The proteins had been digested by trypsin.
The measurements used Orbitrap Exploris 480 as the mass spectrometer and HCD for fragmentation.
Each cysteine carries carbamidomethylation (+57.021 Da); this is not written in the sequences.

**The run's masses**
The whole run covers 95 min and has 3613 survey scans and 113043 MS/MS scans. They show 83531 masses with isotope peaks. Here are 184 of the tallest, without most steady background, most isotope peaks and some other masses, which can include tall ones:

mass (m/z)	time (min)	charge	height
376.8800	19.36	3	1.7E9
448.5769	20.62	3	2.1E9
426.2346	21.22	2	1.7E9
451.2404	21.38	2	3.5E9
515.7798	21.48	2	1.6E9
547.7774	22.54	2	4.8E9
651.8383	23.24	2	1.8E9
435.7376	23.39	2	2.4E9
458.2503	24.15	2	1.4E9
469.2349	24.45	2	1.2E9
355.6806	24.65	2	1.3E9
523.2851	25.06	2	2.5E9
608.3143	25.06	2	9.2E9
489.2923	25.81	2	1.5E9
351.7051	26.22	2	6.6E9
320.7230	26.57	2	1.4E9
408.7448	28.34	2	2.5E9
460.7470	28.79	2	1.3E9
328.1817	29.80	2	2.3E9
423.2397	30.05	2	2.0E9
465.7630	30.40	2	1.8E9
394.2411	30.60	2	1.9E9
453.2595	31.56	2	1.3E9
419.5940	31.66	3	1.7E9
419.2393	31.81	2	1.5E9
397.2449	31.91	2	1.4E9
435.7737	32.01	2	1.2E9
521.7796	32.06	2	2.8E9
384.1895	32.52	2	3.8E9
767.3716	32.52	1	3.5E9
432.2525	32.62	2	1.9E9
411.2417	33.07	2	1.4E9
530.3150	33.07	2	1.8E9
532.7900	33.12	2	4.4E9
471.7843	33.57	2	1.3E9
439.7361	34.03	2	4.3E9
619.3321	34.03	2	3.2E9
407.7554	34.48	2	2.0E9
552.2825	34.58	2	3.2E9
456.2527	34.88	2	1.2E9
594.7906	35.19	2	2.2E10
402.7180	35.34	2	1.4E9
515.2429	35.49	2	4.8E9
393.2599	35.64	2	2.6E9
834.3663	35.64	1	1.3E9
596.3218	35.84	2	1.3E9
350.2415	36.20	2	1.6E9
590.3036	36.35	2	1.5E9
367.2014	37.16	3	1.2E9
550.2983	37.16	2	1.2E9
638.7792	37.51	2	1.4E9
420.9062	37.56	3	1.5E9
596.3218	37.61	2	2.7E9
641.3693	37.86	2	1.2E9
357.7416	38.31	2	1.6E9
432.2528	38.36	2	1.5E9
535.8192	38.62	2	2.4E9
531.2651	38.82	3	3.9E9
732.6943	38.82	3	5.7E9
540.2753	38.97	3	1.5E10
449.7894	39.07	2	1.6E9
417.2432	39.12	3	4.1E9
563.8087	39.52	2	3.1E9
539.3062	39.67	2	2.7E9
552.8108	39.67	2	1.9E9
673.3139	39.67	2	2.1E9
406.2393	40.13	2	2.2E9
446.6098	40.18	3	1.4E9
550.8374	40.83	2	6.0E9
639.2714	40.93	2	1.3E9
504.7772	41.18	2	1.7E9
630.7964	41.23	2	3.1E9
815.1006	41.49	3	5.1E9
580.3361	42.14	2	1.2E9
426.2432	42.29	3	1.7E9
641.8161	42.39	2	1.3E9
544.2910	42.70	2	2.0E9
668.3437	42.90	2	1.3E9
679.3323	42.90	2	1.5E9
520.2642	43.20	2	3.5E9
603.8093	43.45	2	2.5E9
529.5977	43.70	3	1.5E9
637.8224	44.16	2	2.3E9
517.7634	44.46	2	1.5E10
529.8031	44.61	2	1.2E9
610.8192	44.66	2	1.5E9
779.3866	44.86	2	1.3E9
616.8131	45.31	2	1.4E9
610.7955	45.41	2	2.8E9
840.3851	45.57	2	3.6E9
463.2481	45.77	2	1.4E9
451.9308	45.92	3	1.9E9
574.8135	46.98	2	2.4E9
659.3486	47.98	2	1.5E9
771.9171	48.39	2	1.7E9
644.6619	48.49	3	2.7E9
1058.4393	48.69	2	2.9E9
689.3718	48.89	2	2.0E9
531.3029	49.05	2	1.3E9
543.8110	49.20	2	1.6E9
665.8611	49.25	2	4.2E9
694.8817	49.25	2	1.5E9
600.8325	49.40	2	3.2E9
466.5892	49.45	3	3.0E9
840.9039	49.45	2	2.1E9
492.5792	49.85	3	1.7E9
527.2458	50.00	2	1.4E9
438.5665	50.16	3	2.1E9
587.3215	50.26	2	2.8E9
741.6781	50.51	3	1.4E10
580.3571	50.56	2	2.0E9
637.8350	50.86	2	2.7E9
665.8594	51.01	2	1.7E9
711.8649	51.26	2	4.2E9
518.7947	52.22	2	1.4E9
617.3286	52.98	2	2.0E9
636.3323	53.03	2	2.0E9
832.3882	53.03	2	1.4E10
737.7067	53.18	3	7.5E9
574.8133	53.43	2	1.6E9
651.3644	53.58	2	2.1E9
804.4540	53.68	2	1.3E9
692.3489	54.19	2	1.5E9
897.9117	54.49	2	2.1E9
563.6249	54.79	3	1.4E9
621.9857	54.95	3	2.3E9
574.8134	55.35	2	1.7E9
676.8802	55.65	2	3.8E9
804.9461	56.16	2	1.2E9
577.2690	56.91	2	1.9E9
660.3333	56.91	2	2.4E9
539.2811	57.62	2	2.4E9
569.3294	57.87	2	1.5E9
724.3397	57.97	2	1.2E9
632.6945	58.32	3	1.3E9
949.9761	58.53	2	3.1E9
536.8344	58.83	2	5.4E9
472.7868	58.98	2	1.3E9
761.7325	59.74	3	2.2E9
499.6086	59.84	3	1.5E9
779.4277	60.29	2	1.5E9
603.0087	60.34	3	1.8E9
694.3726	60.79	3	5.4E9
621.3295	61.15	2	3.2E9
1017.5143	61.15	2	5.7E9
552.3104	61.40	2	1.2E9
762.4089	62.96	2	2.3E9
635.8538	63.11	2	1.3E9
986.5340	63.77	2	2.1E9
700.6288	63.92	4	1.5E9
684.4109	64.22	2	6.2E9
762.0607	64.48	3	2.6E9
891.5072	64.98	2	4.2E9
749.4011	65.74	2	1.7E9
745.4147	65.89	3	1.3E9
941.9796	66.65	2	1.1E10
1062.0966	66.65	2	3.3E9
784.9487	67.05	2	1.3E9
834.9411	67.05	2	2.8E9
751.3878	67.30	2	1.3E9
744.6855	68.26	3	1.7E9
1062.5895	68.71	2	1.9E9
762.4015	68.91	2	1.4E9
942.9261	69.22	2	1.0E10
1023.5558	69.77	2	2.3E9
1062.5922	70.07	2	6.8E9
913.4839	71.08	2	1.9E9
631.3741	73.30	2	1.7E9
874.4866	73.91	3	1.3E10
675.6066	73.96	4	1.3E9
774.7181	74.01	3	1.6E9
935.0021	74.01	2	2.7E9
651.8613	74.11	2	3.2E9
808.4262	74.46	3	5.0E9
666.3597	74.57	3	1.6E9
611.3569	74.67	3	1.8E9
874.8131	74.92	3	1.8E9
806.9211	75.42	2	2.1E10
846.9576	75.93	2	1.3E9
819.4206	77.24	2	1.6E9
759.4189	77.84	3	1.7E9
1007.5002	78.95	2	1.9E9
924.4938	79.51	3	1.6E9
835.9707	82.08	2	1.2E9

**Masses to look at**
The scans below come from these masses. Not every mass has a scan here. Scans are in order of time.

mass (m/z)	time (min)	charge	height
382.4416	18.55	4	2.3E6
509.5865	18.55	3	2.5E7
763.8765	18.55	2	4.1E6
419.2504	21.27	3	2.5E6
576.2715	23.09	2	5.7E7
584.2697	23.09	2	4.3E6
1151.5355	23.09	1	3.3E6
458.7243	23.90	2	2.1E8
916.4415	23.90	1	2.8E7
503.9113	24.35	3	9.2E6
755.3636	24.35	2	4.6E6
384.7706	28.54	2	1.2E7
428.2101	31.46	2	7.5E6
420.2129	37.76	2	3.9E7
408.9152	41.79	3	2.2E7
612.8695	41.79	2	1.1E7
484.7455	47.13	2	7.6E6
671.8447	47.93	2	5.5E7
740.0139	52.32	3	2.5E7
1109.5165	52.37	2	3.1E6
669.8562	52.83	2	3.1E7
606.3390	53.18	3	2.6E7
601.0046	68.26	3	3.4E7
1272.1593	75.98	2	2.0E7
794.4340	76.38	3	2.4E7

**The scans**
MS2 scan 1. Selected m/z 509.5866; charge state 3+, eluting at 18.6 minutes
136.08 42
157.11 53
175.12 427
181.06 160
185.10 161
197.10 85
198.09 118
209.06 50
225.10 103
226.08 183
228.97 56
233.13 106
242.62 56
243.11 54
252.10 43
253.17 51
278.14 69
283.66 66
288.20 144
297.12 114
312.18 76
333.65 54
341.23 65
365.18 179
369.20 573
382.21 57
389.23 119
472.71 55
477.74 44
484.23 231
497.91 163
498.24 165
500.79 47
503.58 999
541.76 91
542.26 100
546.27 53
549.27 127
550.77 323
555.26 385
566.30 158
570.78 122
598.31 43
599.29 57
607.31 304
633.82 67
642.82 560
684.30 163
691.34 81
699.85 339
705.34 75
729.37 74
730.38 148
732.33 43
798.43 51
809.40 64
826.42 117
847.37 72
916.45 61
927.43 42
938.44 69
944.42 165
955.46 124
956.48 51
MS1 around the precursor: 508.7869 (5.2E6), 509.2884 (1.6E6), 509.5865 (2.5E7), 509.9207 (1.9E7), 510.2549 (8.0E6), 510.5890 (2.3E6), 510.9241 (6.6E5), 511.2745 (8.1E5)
Assignments: 175.12 = y1+ +R | 312.18 = y2+ +H | 369.20 = y3+ +G | 185.10 = y3++ | 484.23 = y4+ +D | 242.62 = y4++ | 555.26 = y5+ +A | 278.14 = y5++ | 684.30 = y6+ +E | 847.37 = y7+ +Y | 944.42 = y8+ +P | 472.71 = y8++ | 550.77 = y9++ +R | 607.31 = y10++ +I | 642.82 = y11++ +A | 699.85 = y12++ +N | 243.11 = b2+ +QN | 157.11 = y1-H2O+ | 333.65 = y6-H2O++ | 541.76 = y9-H2O++ | 542.26 = y9-NH3++ | 598.31 = y10-H2O++ | 633.82 = y11-H2O++ | 691.34 = y12-NH3++ | 225.10 = b2-H2O+ | 226.08 = b2-NH3+ | 297.12 = b3-NH3+ | 566.30 = b5-NH3+ | 283.66 = b5-NH3++ | 826.42 = b7-NH3+ | 955.46 = b8-NH3+ | 477.74 = b8-H2O++ | 570.78 = b10-H2O++ | 599.29 = b11-H2O++ | 503.58 = precursor-H2O+++ | 341.23 = int(AIR) | 546.27 = int(RPYE) | 136.08 = Y immonium
Best hit: QNAIRPYEADGHR [99%]

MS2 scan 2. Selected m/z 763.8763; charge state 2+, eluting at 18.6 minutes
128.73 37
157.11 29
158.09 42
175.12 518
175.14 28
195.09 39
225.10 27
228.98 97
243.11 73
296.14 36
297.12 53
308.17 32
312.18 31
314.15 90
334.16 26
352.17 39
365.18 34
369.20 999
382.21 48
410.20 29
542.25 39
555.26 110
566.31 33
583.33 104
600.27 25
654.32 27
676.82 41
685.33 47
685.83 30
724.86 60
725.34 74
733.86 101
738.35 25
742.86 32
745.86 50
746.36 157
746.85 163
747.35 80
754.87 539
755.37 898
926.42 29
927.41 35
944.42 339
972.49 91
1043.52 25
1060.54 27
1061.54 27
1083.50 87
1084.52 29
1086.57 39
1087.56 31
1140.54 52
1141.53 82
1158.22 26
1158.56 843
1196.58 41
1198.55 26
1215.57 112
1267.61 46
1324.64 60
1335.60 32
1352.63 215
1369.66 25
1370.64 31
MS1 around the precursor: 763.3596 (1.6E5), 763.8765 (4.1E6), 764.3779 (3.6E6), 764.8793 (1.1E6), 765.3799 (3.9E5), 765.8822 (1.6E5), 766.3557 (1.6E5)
Same neutral mass as scan 1, at another charge and at about the same time. Recurring here: scan 1's b2+, y1+, y2+, y3+, y5+ and y8+.
Assignments: 175.12 = y1+ +R | 312.18 = y2+ +H | 369.20 = y3+ +G | 555.26 = y5+ +AD | 944.42 = y8+ +PYE | 243.11 = b2+ +QN | 314.15 = b3+ +A | 583.33 = b5+ +IR | 972.49 = b8+ +PYE | 1043.52 = b9+ +A | 1158.56 = b10+ +D | 1215.57 = b11+ +G | 1352.63 = b12+ +H | 676.82 = b12++ | 157.11 = y1-H2O+ | 158.09 = y1-NH3+ | 352.17 = y3-NH3+ | 926.42 = y8-H2O+ | 1083.50 = y9-NH3+ | 542.25 = y9-NH3++ | 1196.58 = y10-NH3+ | 1267.61 = y11-NH3+ | 225.10 = b2-H2O+ | 296.14 = b3-H2O+ | 297.12 = b3-NH3+ | 410.20 = b4-NH3+ | 566.31 = b5-NH3+ | 1140.54 = b10-H2O+ | 1141.53 = b10-NH3+ | 1198.55 = b11-NH3+ | 1335.60 = b12-NH3+ | 1324.64 = a12+ | 754.87 = precursor-H2O++ | 755.37 = precursor-NH3++ | 195.09 = int(GH)
Best hit: QNAIRPYEADGHR [99%]

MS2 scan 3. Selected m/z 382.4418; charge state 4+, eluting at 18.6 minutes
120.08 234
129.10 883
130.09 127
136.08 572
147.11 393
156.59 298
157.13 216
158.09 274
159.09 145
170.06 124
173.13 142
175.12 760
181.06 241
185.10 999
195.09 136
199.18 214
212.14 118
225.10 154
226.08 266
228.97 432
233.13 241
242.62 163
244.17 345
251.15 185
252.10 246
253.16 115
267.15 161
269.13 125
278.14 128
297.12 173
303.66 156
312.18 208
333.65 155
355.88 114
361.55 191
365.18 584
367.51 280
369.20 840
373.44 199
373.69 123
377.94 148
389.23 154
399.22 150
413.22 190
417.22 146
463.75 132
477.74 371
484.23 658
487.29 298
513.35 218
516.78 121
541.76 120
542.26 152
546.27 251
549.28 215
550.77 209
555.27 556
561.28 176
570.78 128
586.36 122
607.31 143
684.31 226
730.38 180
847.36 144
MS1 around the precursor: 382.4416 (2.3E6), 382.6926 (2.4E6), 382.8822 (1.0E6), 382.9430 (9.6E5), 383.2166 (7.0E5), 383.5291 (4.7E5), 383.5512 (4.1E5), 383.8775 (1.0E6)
The same neutral mass as scan 2, at another charge and at about the same time. The peaks in common include scan 2's y1+, y2+, y3+ and y5+.
Assignments: 175.12 = y1+ +R | 312.18 = y2+ +H | 156.59 = y2++ | 369.20 = y3+ +G | 185.10 = y3++ | 484.23 = y4+ +D | 242.62 = y4++ | 555.27 = y5+ +A | 278.14 = y5++ | 684.31 = y6+ +E | 847.36 = y7+ +Y | 550.77 = y9++ +RP | 367.51 = y9+++ | 607.31 = y10++ +I | 158.09 = y1-NH3+ | 269.13 = y5-H2O++ | 333.65 = y6-H2O++ | 541.76 = y9-H2O++ | 542.26 = y9-NH3++ | 225.10 = b2-H2O+ | 226.08 = b2-NH3+ | 297.12 = b3-NH3+ | 413.22 = b7-H2O++ | 477.74 = b8-H2O++ | 570.78 = b10-H2O++ | 377.94 = precursor-H2O++++ | 195.09 = int(GH) | 417.22 = int(RPY) | 546.27 = int(RPYE) | 136.08 = Y immonium
Best hit: QNAIRPYEADGHR [99%]

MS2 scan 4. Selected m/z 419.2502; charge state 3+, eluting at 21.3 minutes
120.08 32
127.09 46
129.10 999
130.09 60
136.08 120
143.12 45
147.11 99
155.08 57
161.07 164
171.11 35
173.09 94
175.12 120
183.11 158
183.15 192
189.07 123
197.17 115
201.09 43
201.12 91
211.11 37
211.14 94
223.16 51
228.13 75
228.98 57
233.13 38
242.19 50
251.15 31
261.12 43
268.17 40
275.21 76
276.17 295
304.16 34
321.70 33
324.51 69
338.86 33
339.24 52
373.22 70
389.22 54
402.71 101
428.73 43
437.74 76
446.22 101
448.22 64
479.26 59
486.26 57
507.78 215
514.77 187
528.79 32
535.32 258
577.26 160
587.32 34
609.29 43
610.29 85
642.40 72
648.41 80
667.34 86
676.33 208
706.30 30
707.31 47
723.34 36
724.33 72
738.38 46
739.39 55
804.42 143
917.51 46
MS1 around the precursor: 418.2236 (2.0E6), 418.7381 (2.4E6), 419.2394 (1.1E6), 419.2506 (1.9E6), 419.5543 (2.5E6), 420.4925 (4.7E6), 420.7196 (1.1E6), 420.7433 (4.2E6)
Assignments: 175.12 = y1+ +R | 276.17 = y2+ +T | 448.22 = y4+ +GD | 577.26 = y5+ +E | 676.33 = y6+ +V | 804.42 = y7+ +K | 402.71 = y7++ | 917.51 = y8+ +L | 507.78 = y9++ +P | 338.86 = y9+++ | 242.19 = b2+ +KI | 339.24 = b3+ +P
Best hit: KIPLKVEGDTR [99%]

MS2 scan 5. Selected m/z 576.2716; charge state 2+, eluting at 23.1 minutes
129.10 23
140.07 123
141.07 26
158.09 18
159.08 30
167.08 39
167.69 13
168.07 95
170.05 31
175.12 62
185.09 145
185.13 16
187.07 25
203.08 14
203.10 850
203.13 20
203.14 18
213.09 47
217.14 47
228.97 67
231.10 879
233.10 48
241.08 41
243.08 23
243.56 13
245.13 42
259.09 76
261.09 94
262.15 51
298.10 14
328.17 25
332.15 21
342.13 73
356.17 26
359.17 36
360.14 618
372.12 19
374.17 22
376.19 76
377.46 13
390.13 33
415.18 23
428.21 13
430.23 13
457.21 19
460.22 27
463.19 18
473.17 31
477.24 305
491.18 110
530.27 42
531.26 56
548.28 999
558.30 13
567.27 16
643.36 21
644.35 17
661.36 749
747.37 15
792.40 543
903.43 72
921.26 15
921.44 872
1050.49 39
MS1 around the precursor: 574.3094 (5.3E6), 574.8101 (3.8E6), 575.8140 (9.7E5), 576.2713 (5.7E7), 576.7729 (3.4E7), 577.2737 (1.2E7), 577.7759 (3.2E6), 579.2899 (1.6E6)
Assignments: 175.12 = y1+ +R | 262.15 = y2+ +S | 376.19 = y3+ +N | 477.24 = y4+ +T | 548.28 = y5+ +A | 661.36 = y6+ +I | 792.40 = y7+ +M | 921.44 = y8+ +E | 1050.49 = y9+ +E | 231.10 = b2+ +TE | 360.14 = b3+ +E | 491.18 = b4+ +M | 158.09 = y1-NH3+ | 359.17 = y3-NH3+ | 460.22 = y4-NH3+ | 530.27 = y5-H2O+ | 531.26 = y5-NH3+ | 903.43 = y8-H2O+ | 213.09 = b2-H2O+ | 342.13 = b3-H2O+ | 473.17 = b4-H2O+ | 203.10 = a2+ | 332.15 = a3+ | 567.27 = precursor-H2O++ | 185.13 = int(IA) | 233.10 = int(EM-CO) | 241.08 = int(EE-H2O) | 243.08 = int(EM-H2O) | 259.09 = int(EE) | 261.09 = int(EM) | 356.17 = int(EMI-H2O) | 372.12 = int(EEM-H2O) | 374.17 = int(EMI) | 390.13 = int(EEM)
Best hit: TEEMIATNSR [99%]

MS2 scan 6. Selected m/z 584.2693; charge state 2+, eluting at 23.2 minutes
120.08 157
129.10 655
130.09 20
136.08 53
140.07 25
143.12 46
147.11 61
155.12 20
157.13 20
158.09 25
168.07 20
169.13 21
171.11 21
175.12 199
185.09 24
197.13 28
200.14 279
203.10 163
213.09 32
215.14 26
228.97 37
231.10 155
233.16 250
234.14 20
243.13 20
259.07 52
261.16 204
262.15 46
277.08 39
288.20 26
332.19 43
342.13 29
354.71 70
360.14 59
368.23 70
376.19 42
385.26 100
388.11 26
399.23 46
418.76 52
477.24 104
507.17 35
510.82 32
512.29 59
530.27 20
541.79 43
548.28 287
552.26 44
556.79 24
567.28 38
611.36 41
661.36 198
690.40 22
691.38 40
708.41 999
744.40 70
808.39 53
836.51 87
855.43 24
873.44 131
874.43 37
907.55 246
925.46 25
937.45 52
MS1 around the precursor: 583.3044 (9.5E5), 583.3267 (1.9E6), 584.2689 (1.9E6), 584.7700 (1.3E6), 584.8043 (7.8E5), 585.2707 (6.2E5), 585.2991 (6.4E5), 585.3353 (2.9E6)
Relative to scan 5, this peptide measures about 16.00 Da heavier. Shared peaks include that scan's b2+, b3+, y1+, y2+, y3+, y4+, y5+ and y6+. Moved by the same mass: scan 5's b4+ to 507.17, y7+ to 808.39, y8+ to 937.45.
Assignments: 175.12 = y1+ +R | 262.15 = y2+ +S | 376.19 = y3+ +N | 477.24 = y4+ +T | 548.28 = y5+ +A | 661.36 = y6+ +I | 808.39 = y7+ +M[Oxidation] | 937.45 = y8+ +E | 231.10 = b2+ +TE | 360.14 = b3+ +E | 507.17 = b4+ +M[Oxidation] | 158.09 = y1-NH3+ | 530.27 = y5-H2O+ | 744.40 = y7-CH4SO+ | 873.44 = y8-CH4SO+ | 213.09 = b2-H2O+ | 342.13 = b3-H2O+ | 203.10 = a2+
Best hit: TEEM[Oxidation]IATNSR [99%]

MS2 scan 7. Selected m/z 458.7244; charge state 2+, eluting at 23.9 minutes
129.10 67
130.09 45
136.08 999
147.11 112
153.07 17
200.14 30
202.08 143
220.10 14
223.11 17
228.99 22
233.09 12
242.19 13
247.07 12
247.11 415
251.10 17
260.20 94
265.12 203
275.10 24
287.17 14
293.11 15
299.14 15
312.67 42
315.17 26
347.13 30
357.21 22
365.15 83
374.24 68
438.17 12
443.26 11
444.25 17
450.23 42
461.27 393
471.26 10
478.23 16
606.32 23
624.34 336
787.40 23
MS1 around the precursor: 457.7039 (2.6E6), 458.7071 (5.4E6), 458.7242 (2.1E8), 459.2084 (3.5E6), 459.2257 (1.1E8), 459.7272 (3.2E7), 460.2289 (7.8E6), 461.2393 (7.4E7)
Assignments: 147.11 = y1+ +K | 260.20 = y2+ +I | 374.24 = y3+ +N | 461.27 = y4+ +S | 624.34 = y5+ +Y | 312.67 = y5++ | 787.40 = y6+ +Y | 293.11 = b2+ +EY | 129.10 = y1-H2O+ | 130.09 = y1-NH3+ | 242.19 = y2-H2O+ | 357.21 = y3-NH3+ | 443.26 = y4-H2O+ | 444.25 = y4-NH3+ | 606.32 = y5-H2O+ | 275.10 = b2-H2O+ | 438.17 = b3-H2O+ | 265.12 = a2+ | 202.08 = int(SN) | 223.11 = int(YS-CO) | 233.09 = int(YS-H2O) | 251.10 = int(YS) | 315.17 = int(SNI) | 347.13 = int(YSN-H2O) | 365.15 = int(YSN) | 478.23 = int(YSNI) | 136.08 = Y immonium
Best hit: EYYSNIK [99%]

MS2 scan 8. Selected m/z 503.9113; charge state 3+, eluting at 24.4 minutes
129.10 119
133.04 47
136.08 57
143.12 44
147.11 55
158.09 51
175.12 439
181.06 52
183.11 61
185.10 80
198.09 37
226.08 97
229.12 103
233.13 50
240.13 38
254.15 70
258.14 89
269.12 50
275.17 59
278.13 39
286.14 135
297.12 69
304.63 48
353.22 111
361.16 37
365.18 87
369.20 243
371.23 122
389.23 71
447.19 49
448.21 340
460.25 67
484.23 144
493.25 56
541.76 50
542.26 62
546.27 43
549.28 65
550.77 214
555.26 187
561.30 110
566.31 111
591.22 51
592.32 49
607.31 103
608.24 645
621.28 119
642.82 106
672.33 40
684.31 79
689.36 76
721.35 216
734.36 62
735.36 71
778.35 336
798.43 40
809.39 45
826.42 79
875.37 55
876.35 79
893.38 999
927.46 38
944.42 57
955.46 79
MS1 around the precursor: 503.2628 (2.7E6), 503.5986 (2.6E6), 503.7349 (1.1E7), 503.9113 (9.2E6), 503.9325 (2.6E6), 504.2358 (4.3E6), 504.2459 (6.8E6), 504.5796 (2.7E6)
Against scan 1, this peptide measures about 17.03 Da lighter. Shared peaks include that scan's y4+, y5+, y5++, y6+, y8+, y9++, y10++ and y11++. Moved by the same mass: scan 1's b2+ to 226.08.
Assignments: 175.12 = y1+ +R | 369.20 = y3+ +GH | 185.10 = y3++ | 484.23 = y4+ +D | 555.26 = y5+ +A | 278.13 = y5++ | 684.31 = y6+ +E | 944.42 = y8+ +PY | 550.77 = y9++ +R | 607.31 = y10++ +I | 642.82 = y11++ +A | 226.08 = b2+ +[Gln->pyro-Glu]-QN | 297.12 = b3+ +A | 566.31 = b5+ +IR | 826.42 = b7+ +PY | 955.46 = b8+ +E | 158.09 = y1-NH3+ | 541.76 = y9-H2O++ | 542.26 = y9-NH3++ | 549.28 = b5-NH3+ | 809.39 = b7-NH3+ | 198.09 = a2+ | 269.12 = a3+ | 798.43 = a7+ | 927.46 = a8+ | 546.27 = int(RPYE) | 136.08 = Y immonium
Best hit: [Gln->pyro-Glu]-QNAIRPYEADGHR [99%]

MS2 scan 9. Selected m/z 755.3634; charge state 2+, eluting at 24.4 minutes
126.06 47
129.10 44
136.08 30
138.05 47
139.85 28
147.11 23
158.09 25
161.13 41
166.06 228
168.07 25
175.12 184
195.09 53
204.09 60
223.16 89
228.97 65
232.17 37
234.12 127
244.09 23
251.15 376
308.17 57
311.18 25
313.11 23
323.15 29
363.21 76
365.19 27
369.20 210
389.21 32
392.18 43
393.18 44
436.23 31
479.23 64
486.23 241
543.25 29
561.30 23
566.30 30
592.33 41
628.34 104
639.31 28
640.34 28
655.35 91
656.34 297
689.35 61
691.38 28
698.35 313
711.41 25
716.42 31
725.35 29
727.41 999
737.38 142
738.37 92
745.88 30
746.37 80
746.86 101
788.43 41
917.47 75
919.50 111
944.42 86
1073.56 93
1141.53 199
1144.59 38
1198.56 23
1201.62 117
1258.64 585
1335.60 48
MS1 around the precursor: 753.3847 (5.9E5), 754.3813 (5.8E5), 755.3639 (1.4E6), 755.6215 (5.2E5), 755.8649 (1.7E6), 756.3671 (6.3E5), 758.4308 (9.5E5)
Same neutral mass as scan 8, in a different charge state and at about the same time. Recurring here: that scan's b5+, y1+, y3+ and y8+.
Assignments: 175.12 = y1+ +R | 369.20 = y3+ +GH | 944.42 = y8+ | 566.30 = b5+ | 1141.53 = b10+ | 1198.56 = b11+ +G | 1335.60 = b12+ +H | 158.09 = y1-NH3+ | 393.18 = b4-NH3+ | 746.86 = precursor-NH3++ | 136.08 = Y immonium
Best hit: [Gln->pyro-Glu]-QNAIRPYEADGHR [90%]

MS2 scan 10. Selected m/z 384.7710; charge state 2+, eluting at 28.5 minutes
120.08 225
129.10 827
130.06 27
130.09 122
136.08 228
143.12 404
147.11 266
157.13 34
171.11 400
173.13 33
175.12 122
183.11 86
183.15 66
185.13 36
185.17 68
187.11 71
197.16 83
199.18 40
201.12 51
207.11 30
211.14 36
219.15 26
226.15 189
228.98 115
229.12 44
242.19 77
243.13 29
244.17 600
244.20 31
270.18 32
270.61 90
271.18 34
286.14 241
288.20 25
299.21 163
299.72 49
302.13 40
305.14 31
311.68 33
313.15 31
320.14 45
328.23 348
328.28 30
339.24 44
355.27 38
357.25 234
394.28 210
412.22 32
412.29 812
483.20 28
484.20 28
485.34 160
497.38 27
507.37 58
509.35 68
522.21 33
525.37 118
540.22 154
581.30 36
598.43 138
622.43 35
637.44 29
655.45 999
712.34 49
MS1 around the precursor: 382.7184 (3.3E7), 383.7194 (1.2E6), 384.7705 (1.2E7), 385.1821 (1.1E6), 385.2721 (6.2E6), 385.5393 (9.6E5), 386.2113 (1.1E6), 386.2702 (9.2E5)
Assignments: 147.11 = y1+ +K | 244.17 = y2+ +P | 357.25 = y3+ +L | 485.34 = y4+ +K | 598.43 = y5+ +I | 299.72 = y5++ | 655.45 = y6+ +G | 328.23 = y6++ | 171.11 = b2+ +IG | 412.29 = b4+ +IK | 525.37 = b5+ +L | 622.43 = b6+ +P | 129.10 = y1-H2O+ | 130.09 = y1-NH3+ | 226.15 = y2-H2O+ | 394.28 = b4-H2O+ | 507.37 = b5-H2O+ | 143.12 = a2+ | 497.38 = a5+ | 183.15 = int(LP-CO) | 211.14 = int(LP) | 242.19 = int(IK) | 299.21 = int(GIK) | 355.27 = int(IKL)
Best hit: IGIKLPK [99%]

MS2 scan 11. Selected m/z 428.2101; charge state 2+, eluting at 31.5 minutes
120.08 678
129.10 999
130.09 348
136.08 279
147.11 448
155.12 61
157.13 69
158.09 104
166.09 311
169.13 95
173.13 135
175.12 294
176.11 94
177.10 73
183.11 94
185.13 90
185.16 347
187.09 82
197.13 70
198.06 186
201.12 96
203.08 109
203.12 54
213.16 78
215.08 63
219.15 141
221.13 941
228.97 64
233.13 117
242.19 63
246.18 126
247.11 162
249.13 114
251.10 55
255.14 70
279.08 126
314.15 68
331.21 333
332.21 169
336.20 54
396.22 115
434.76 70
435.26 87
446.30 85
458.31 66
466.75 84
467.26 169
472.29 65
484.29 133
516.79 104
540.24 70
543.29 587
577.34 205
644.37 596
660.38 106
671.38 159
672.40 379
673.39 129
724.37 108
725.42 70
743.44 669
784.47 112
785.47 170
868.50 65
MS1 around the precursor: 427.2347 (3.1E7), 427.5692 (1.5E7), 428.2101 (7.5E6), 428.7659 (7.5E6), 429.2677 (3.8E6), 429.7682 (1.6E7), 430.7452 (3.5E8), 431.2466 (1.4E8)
Assignments: 147.11 = y1+ +K | 246.18 = y2+ +V | 446.30 = y4+ +SL | 577.34 = y5+ +M | 724.37 = y6+ +M[Oxidation] | 279.08 = b2+ +MM[Oxidation] | 129.10 = y1-H2O+ | 130.09 = y1-NH3+ | 660.38 = y6-CH4SO+ | 215.08 = b2-CH4SO+
Best hit: MM[Oxidation]MSLVK [80%] or M[Oxidation]MMSLVK [10%]
Probably co-isolated: TFVM[Oxidation]IKPDGVR (3+, m/z 426.90): 175.12 = y1+ | 331.21 = y3+ | 543.29 = y5+ | 671.38 = y6+ | 784.47 = y7+

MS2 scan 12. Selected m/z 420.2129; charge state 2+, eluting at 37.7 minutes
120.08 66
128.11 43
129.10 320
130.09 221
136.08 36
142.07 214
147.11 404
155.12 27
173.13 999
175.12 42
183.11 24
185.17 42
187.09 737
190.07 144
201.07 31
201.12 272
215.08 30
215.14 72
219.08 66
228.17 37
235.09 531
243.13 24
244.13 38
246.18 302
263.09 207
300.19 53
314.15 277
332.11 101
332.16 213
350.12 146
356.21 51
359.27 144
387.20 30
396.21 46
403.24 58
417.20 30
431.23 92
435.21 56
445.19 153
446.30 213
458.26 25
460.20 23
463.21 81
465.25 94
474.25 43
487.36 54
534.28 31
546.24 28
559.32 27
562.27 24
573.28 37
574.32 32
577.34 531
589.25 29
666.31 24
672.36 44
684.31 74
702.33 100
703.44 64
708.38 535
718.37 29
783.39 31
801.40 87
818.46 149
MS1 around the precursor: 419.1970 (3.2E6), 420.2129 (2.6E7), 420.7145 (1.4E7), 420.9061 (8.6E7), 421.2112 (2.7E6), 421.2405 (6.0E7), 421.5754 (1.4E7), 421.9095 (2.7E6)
Assignments: 147.11 = y1+ +K | 246.18 = y2+ +V | 359.27 = y3+ +L | 446.30 = y4+ +S | 577.34 = y5+ +M | 708.38 = y6+ +M | 263.09 = b2+ +MM | 129.10 = y1-H2O+ | 130.09 = y1-NH3+ | 228.17 = y2-H2O+ | 215.14 = y4-NH3++ | 559.32 = y5-H2O+ | 235.09 = a2+ | 300.19 = int(SLV) | 314.15 = int(MSL-H2O) | 332.11 = int(MMS-H2O) | 332.16 = int(MSL) | 350.12 = int(MMS) | 431.23 = int(MSLV)
Best hit: MMMSLVK [99%]

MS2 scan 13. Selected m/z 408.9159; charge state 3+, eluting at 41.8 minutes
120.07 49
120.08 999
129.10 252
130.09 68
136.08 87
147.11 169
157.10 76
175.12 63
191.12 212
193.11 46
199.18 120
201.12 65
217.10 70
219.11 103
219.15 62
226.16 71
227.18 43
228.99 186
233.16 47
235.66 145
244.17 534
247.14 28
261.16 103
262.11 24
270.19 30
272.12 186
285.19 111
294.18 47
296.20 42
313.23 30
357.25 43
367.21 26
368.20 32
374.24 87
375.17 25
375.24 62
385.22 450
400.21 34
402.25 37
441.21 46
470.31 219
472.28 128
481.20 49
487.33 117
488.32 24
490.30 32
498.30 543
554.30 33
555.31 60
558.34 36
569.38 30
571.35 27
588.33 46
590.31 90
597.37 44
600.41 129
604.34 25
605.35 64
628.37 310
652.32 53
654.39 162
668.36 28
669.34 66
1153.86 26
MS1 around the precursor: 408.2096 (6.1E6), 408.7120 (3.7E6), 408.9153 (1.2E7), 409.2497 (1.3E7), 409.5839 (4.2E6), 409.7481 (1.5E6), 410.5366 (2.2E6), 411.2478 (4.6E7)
Assignments: 147.11 = y1+ +K | 244.17 = y2+ +P | 472.28 = y4+ +DL | 571.35 = y5+ +V | 628.37 = y6+ +G | 270.19 = b2+ +LR | 385.22 = b3+ +D | 193.11 = b3++ | 498.30 = b4+ +I | 597.37 = b5+ +V | 654.39 = b6+ +G | 129.10 = y1-H2O+ | 130.09 = y1-NH3+ | 226.16 = y2-H2O+ | 367.21 = b3-H2O+ | 470.31 = a4+ | 272.12 = int(GVD)
Best hit: LRDIVGVDLPK [99%]

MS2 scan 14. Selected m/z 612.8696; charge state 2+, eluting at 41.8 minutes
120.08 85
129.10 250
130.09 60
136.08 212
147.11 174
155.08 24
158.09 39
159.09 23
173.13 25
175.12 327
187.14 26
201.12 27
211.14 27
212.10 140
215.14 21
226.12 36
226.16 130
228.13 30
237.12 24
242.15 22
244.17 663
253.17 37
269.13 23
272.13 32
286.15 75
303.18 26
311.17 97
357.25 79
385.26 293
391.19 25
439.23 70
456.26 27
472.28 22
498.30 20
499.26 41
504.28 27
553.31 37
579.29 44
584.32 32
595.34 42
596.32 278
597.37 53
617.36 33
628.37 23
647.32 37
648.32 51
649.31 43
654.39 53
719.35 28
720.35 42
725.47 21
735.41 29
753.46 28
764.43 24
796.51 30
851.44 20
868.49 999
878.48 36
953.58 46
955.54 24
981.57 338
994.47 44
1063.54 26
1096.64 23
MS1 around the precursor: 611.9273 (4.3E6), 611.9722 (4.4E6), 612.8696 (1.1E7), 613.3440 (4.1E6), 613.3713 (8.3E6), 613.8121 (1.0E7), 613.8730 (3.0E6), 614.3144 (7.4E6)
Same neutral mass as scan 13, at another charge and at about the same time. Shared peaks include that scan's b4+, b5+, b6+, y1+, y2+, y4+ and y6+.
Assignments: 147.11 = y1+ +K | 244.17 = y2+ +P | 357.25 = y3+ +L | 472.28 = y4+ +D | 628.37 = y6+ +GV | 955.54 = y9+ +DIV | 498.30 = b4+ | 597.37 = b5+ +V | 654.39 = b6+ +G | 753.46 = b7+ +V | 868.49 = b8+ +D | 981.57 = b9+ +L | 129.10 = y1-H2O+ | 130.09 = y1-NH3+ | 226.16 = y2-H2O+ | 253.17 = b2-NH3+ | 725.47 = a7+ | 953.58 = a9+ | 211.14 = int(LP) | 272.13 = int(GVD)
Best hit: LRDIVGVDLPK [99%]

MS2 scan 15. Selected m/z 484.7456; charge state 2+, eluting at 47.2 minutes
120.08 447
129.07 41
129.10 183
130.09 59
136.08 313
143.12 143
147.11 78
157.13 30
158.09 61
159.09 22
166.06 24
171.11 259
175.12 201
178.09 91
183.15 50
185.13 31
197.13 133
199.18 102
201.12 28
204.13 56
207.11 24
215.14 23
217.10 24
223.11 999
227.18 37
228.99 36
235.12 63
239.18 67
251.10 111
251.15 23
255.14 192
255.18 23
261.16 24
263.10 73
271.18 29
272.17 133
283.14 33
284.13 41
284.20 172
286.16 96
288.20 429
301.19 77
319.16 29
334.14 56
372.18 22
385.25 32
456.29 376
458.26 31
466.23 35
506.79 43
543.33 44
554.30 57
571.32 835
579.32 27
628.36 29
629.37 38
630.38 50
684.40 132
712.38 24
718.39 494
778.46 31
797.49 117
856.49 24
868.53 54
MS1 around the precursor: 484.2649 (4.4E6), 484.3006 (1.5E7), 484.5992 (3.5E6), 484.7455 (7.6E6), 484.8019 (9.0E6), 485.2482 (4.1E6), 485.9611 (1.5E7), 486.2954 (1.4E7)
Assignments: 175.12 = y1+ +R | 272.17 = y2+ +P | 385.25 = y3+ +L | 456.29 = y4+ +A | 571.32 = y5+ +D | 286.16 = y5++ | 718.39 = y6+ +F | 251.10 = b2+ +SY | 158.09 = y1-NH3+ | 255.14 = y2-NH3+ | 554.30 = y5-NH3+ | 223.11 = a2+ | 157.13 = int(AL-CO) | 185.13 = int(AL) | 263.10 = int(FD) | 334.14 = int(FDA) | 120.08 = F immonium | 136.08 = Y immonium
Best hit: SYFDALPR [99%]

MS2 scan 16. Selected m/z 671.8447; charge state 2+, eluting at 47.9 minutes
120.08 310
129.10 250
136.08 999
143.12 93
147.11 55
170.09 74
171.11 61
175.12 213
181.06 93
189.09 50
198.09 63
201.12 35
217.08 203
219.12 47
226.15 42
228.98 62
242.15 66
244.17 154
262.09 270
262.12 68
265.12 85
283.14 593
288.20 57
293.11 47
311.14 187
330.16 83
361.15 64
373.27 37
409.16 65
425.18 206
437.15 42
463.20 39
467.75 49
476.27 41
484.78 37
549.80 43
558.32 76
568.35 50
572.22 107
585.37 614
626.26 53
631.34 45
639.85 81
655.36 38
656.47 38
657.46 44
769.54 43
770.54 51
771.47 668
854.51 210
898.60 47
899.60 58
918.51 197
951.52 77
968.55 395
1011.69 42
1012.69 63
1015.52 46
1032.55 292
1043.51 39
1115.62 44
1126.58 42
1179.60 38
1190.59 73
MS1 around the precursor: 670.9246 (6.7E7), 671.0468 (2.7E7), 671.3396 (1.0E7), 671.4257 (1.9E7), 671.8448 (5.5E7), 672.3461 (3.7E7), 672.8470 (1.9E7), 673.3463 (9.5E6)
Assignments: 175.12 = y1+ +R | 288.20 = y2+ +I | 585.37 = y5+ +PSL | 771.47 = y7+ +VS | 918.51 = y8+ +M[Oxidation] | 1032.55 = y9+ +N | 311.14 = b2+ +YF | 425.18 = b3+ +N | 572.22 = b4+ +M[Oxidation] | 568.35 = y5-NH3+ | 854.51 = y8-CH4SO+ | 968.55 = y9-CH4SO+ | 1015.52 = y9-NH3+ | 1115.62 = y10-CH4SO+ | 283.14 = a2+ | 639.85 = precursor-CH4SO++ | 201.12 = int(SL) | 262.09 = int(NM[Oxidation]) | 262.12 = int(FN) | 361.15 = int(NM[Oxidation]V) | 409.16 = int(FNM[Oxidation]) | 120.08 = F immonium | 136.08 = Y immonium
Best hit: YFNM[Oxidation]VSPSLIR [99%]

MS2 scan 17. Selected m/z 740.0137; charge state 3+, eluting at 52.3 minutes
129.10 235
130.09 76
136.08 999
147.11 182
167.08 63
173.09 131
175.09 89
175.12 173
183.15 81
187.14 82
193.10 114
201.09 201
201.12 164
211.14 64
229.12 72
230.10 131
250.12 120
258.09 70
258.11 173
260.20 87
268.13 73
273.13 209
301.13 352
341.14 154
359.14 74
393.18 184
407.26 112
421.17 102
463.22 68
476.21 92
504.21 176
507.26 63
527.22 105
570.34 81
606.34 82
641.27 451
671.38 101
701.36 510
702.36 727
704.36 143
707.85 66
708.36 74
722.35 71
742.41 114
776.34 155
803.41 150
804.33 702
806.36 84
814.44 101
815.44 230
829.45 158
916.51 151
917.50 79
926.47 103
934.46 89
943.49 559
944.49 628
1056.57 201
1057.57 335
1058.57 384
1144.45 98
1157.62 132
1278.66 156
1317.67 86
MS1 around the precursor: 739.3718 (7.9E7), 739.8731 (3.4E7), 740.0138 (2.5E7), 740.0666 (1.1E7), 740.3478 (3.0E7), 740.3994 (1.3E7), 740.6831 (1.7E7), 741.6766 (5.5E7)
Assignments: 147.11 = y1+ +K | 260.20 = y2+ +L | 407.26 = y3+ +F | 671.38 = y5+ +TY | 742.41 = y6+ +A | 829.45 = y7+ +S | 943.49 = y8+ +N | 1056.57 = y9+ +I | 1157.62 = y10+ +T | 707.85 = y12++ +PC | 301.13 = b2+ +HY | 527.22 = b4+ +PE | 641.27 = b5+ +N | 804.33 = b6+ +Y | 129.10 = y1-H2O+ | 130.09 = y1-NH3+ | 1144.45 = b9-H2O+ | 273.13 = a2+ | 776.34 = a6+ | 173.09 = int(AT) | 230.10 = int(PC-CO) | 258.09 = int(PC) | 341.14 = int(PEN) | 359.14 = int(PCT) | 504.21 = int(YPEN) | 136.08 = Y immonium | 708.36 = y12++ isotope | 944.49 = y8+ isotope
Best hit: HYPENYPCTINSATYFLK [99%]

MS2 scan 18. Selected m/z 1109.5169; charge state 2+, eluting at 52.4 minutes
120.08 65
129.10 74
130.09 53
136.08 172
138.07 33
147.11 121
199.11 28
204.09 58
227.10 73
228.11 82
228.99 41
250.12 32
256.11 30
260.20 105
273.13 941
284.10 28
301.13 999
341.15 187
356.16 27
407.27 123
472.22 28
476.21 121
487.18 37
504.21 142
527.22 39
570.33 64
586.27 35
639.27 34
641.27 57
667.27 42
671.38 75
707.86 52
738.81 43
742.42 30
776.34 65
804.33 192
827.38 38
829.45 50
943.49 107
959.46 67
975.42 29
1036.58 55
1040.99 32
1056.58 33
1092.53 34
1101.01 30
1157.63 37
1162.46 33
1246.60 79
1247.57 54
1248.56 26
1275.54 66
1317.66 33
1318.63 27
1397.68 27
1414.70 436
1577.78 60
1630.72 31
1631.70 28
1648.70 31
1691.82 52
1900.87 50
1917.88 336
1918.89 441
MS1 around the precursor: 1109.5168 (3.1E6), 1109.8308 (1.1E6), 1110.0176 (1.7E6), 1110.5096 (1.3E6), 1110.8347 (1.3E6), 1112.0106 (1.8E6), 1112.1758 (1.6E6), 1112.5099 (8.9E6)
Same neutral mass as scan 17, at another charge and at about the same time. The peaks in common include scan 17's y3+, y5+, y6+, y7+, y8+, y9+, y10+ and y12++.
Assignments: 147.11 = y1+ +K | 260.20 = y2+ +L | 407.27 = y3+ +F | 570.33 = y4+ +Y | 671.38 = y5+ +T | 742.42 = y6+ +A | 829.45 = y7+ +S | 943.49 = y8+ +N | 1056.58 = y9+ +I | 1157.63 = y10+ +T | 1317.66 = y11+ +C | 1414.70 = y12+ +P | 707.86 = y12++ | 1577.78 = y13+ +Y | 1691.82 = y14+ +N | 1917.88 = y16+ +PE | 959.46 = y16++ | 1040.99 = y17++ +Y | 301.13 = b2+ +HY | 527.22 = b4+ +PE | 641.27 = b5+ +N | 804.33 = b6+ +Y | 1162.46 = b9+ +PCT | 1275.54 = b10+ +I | 738.81 = b12++ +NS | 1648.70 = b14+ +AT | 129.10 = y1-H2O+ | 130.09 = y1-NH3+ | 1397.68 = y12-NH3+ | 1900.87 = y16-NH3+ | 1630.72 = b14-H2O+ | 1631.70 = b14-NH3+ | 273.13 = a2+ | 776.34 = a6+ | 1101.01 = precursor-NH3++ | 199.11 = int(PE-CO) | 227.10 = int(PE) | 341.15 = int(PEN) | 472.22 = int(PCTI) | 504.21 = int(YPEN) | 586.27 = int(PCTIN) | 120.08 = F immonium | 136.08 = Y immonium | 1918.89 = y16+ isotope
Best hit: HYPENYPCTINSATYFLK [99%]

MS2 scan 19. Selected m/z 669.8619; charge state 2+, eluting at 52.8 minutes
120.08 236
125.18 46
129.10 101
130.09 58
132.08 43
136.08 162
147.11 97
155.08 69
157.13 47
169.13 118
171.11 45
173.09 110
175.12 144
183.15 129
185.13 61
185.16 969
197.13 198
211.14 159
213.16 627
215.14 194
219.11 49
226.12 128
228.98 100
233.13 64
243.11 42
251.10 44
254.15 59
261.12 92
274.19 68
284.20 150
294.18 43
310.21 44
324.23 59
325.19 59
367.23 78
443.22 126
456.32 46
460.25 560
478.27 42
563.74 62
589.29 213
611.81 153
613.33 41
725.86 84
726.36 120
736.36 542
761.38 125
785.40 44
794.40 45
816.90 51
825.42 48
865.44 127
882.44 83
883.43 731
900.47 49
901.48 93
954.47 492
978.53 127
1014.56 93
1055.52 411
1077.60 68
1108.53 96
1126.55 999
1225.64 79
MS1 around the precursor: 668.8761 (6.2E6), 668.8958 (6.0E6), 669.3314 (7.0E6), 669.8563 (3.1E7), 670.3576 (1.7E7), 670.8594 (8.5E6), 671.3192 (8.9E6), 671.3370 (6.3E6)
Assignments: 175.12 = y1+ +R | 460.25 = y4+ +PST | 589.29 = y5+ +E | 736.36 = y6+ +F | 883.43 = y7+ +F | 954.47 = y8+ +A | 1055.52 = y9+ +T | 1126.55 = y10+ +A | 213.16 = b2+ +IV | 284.20 = b3+ +A | 443.22 = y4-NH3+ | 1108.53 = y10-H2O+ | 367.23 = b4-H2O+ | 185.16 = a2+ | 155.08 = int(AT-H2O) | 171.11 = int(VA) | 173.09 = int(AT) | 219.11 = int(AF) | 120.08 = F immonium
Best hit: IVATAFFEPSTR [90%]

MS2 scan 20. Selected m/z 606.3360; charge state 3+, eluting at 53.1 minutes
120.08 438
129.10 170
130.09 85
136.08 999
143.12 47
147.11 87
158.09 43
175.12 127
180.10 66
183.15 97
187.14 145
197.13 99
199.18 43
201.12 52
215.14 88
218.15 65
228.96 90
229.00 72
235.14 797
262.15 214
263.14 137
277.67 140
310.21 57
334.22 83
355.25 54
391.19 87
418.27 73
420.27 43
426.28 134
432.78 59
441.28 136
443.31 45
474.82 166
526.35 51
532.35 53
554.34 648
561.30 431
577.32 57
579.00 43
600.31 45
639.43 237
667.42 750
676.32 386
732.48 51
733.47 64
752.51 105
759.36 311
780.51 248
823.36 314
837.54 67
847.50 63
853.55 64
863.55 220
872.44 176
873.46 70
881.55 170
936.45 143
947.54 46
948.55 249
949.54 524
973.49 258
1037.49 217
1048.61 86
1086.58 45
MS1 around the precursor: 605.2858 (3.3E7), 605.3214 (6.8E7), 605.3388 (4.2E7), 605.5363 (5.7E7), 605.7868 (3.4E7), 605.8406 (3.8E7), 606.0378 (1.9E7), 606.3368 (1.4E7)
Assignments: 175.12 = y1+ +R | 262.15 = y2+ +S | 391.19 = y3+ +E | 561.30 = y5+ +GL | 676.32 = y6+ +D | 823.36 = y7+ +M[Oxidation] | 936.45 = y8+ +L | 1037.49 = y9+ +T | 355.25 = b3+ +RVV | 426.28 = b4+ +A | 554.34 = b5+ +Q | 277.67 = b5++ | 667.42 = b6+ +L | 334.22 = b6++ | 780.51 = b7+ +L | 881.55 = b8+ +T | 441.28 = b8++ | 158.09 = y1-NH3+ | 759.36 = y7-CH4SO+ | 872.44 = y8-CH4SO+ | 973.49 = y9-CH4SO+ | 1086.58 = y10-CH4SO+ | 120.08 = b2-NH3++ | 863.55 = b8-H2O+ | 526.35 = a5+ | 639.43 = a6+ | 752.51 = a7+ | 187.14 = int(LT-CO) | 197.13 = int(LT-H2O) | 215.14 = int(LT)
Best hit: RVVAQLLTLM[Oxidation]DGLESR [99%]

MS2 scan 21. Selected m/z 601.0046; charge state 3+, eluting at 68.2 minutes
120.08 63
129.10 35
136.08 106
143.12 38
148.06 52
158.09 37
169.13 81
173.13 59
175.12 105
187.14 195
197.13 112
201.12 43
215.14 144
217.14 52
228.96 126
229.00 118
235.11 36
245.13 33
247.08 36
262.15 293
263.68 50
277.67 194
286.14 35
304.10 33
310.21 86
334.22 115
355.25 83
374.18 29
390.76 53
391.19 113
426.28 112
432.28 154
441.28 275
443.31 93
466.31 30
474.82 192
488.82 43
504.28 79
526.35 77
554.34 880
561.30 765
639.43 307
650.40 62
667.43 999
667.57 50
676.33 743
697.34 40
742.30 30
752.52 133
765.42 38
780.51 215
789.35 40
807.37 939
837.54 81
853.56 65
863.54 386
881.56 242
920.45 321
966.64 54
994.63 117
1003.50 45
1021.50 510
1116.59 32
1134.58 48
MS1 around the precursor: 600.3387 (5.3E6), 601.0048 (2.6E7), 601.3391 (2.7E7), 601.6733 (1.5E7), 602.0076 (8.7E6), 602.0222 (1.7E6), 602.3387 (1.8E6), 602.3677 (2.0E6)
Compared with scan 20, the neutral mass is about 15.99 Da lighter. The peaks in common include scan 20's b7+, b8+, b8++, y1+, y2+, y3+, y5+ and y6+. Shifted by that mass: that scan's y7+ to 807.37, y8+ to 920.45, y9+ to 1021.50.
Assignments: 175.12 = y1+ +R | 262.15 = y2+ +S | 391.19 = y3+ +E | 504.28 = y4+ +L | 561.30 = y5+ +G | 676.33 = y6+ +D | 807.37 = y7+ +M | 920.45 = y8+ +L | 1021.50 = y9+ +T | 1134.58 = y10+ +L | 355.25 = b3+ +RVV | 426.28 = b4+ +A | 554.34 = b5+ +Q | 277.67 = b5++ | 667.43 = b6+ +L | 334.22 = b6++ | 780.51 = b7+ +L | 390.76 = b7++ | 881.56 = b8+ +T | 441.28 = b8++ | 994.63 = b9+ +L | 158.09 = y1-NH3+ | 789.35 = y7-H2O+ | 120.08 = b2-NH3++ | 650.40 = b6-NH3+ | 863.54 = b8-H2O+ | 432.28 = b8-H2O++ | 488.82 = b9-H2O++ | 526.35 = a5+ | 639.43 = a6+ | 853.56 = a8+ | 966.64 = a9+ | 187.14 = int(LT-CO) | 197.13 = int(LT-H2O) | 215.14 = int(LT) | 247.08 = int(MD) | 286.14 = int(DGL) | 304.10 = int(MDG)
Best hit: RVVAQLLTLMDGLESR [99%]

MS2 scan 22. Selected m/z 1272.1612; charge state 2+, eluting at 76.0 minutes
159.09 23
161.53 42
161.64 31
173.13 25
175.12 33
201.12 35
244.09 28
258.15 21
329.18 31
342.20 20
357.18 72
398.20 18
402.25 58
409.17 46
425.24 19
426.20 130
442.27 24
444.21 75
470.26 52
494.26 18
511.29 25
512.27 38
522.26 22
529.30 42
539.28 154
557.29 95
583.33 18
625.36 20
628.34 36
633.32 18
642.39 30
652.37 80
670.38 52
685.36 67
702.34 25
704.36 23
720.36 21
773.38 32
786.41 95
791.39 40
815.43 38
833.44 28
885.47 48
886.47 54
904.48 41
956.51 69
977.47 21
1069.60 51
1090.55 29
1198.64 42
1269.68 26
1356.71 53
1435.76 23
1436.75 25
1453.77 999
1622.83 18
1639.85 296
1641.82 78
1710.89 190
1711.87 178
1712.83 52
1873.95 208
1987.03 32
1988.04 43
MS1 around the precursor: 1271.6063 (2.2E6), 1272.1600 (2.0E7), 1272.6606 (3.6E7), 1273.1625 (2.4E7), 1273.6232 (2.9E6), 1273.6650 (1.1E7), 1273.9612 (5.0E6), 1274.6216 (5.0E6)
Assignments: 175.12 = y1+ +R | 402.25 = y4+ +GAV | 628.34 = y6+ +PE | 685.36 = y7+ +G | 786.41 = y8+ +T | 885.47 = y9+ +V | 956.51 = y10+ +A | 1069.60 = y11+ +I | 1198.64 = y12+ +E | 1269.68 = y13+ +A | 1356.71 = y14+ +S | 1453.77 = y15+ +P | 1639.85 = y16+ +W | 1710.89 = y17+ +A | 1873.95 = y18+ +Y | 1987.03 = y19+ +I | 201.12 = b2+ +SL | 258.15 = b3+ +G | 329.18 = b4+ +A | 444.21 = b5+ +D | 557.29 = b6+ +L | 670.38 = b7+ +I | 833.44 = b8+ +Y | 904.48 = b9+ +A | 1090.55 = b10+ +W | 1435.76 = y15-H2O+ | 1436.75 = y15-NH3+ | 1622.83 = y16-NH3+ | 426.20 = b5-H2O+ | 539.28 = b6-H2O+ | 652.37 = b7-H2O+ | 815.43 = b8-H2O+ | 886.47 = b9-H2O+ | 173.13 = a2+ | 529.30 = a6+ | 642.39 = a7+ | 244.09 = int(GAD) | 342.20 = int(DLI) | 357.18 = int(LGAD) | 159.09 = W immonium | 1988.04 = y19+ isotope
Best hit: SLGADLIYAWPSAEIAVTGPEGAVR [99%]

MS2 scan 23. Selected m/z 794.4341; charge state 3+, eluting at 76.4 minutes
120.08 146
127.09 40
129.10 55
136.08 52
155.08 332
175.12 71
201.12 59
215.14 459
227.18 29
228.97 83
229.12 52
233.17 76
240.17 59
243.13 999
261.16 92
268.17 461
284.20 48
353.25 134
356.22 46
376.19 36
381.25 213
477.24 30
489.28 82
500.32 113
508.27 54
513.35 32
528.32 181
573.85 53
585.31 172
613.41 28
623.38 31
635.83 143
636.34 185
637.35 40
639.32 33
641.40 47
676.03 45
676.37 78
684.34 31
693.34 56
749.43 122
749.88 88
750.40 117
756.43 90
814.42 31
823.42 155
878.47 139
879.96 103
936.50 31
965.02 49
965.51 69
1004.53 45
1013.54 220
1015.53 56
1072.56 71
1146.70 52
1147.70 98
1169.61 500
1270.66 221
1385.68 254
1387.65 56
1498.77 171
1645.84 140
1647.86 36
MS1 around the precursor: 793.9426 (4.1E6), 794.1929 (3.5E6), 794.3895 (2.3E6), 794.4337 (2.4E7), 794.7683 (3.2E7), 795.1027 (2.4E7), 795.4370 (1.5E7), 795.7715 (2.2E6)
Assignments: 175.12 = y1+ +R | 489.28 = y4+ +SNL | 636.34 = y5+ +F | 749.43 = y6+ +L | 878.47 = y7+ +E | 1015.53 = y8+ +H | 508.27 = y8++ | 1072.56 = y9+ +G | 1169.61 = y10+ +P | 585.31 = y10++ | 1270.66 = y11+ +T | 635.83 = y11++ | 1385.68 = y12+ +D | 693.34 = y12++ | 1498.77 = y13+ +I | 749.88 = y13++ | 1645.84 = y14+ +F | 823.42 = y14++ | 879.96 = y15++ +L | 936.50 = y16++ +L | 965.02 = y17++ +G | 1013.54 = y18++ +P | 676.03 = y18+++ | 243.13 = b2+ +LE | 356.22 = b3+ +I | 623.38 = b6+ +PGL | 684.34 = y12-H2O++ | 814.42 = y14-H2O++ | 1004.53 = y18-H2O++ | 215.14 = a2+ | 127.09 = int(PG-CO) | 155.08 = int(PG) | 201.12 = int(ID-CO) | 227.18 = int(LL) | 229.12 = int(ID) | 233.17 = int(LF-CO) | 261.16 = int(LF) | 268.17 = int(IPG) | 284.20 = int(GLL) | 376.19 = int(FID) | 381.25 = int(IPGL) | 477.24 = int(FIDT) | 528.32 = int(PGLLF) | 641.40 = int(PGLLFI) | 120.08 = F immonium | 676.37 = y18+++ isotope
Best hit: LEIPGLLFIDTPGHELFSNLR [99%]

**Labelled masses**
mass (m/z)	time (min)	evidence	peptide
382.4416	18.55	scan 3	QNAIRPYEADGHR
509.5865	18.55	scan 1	QNAIRPYEADGHR
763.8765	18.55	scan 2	QNAIRPYEADGHR
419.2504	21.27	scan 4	KIPLKVEGDTR
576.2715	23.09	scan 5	TEEMIATNSR
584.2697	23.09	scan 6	TEEM[Oxidation]IATNSR
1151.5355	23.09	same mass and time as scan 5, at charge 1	TEEMIATNSR
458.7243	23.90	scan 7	EYYSNIK
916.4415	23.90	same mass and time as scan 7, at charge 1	EYYSNIK
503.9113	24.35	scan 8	[Gln->pyro-Glu]-QNAIRPYEADGHR
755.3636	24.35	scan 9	[Gln->pyro-Glu]-QNAIRPYEADGHR
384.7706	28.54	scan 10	IGIKLPK
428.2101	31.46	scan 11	MM[Oxidation]MSLVK (site uncertain)
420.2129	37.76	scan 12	MMMSLVK
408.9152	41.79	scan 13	LRDIVGVDLPK
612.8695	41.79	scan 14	LRDIVGVDLPK
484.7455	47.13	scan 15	SYFDALPR
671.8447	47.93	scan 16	YFNM[Oxidation]VSPSLIR
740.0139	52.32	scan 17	HYPENYPCTINSATYFLK
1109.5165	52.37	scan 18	HYPENYPCTINSATYFLK
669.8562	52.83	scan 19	IVATAFFEPSTR
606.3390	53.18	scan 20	RVVAQLLTLM[Oxidation]DGLESR
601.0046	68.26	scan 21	RVVAQLLTLMDGLESR
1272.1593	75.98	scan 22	SLGADLIYAWPSAEIAVTGPEGAVR
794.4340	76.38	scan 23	LEIPGLLFIDTPGHELFSNLR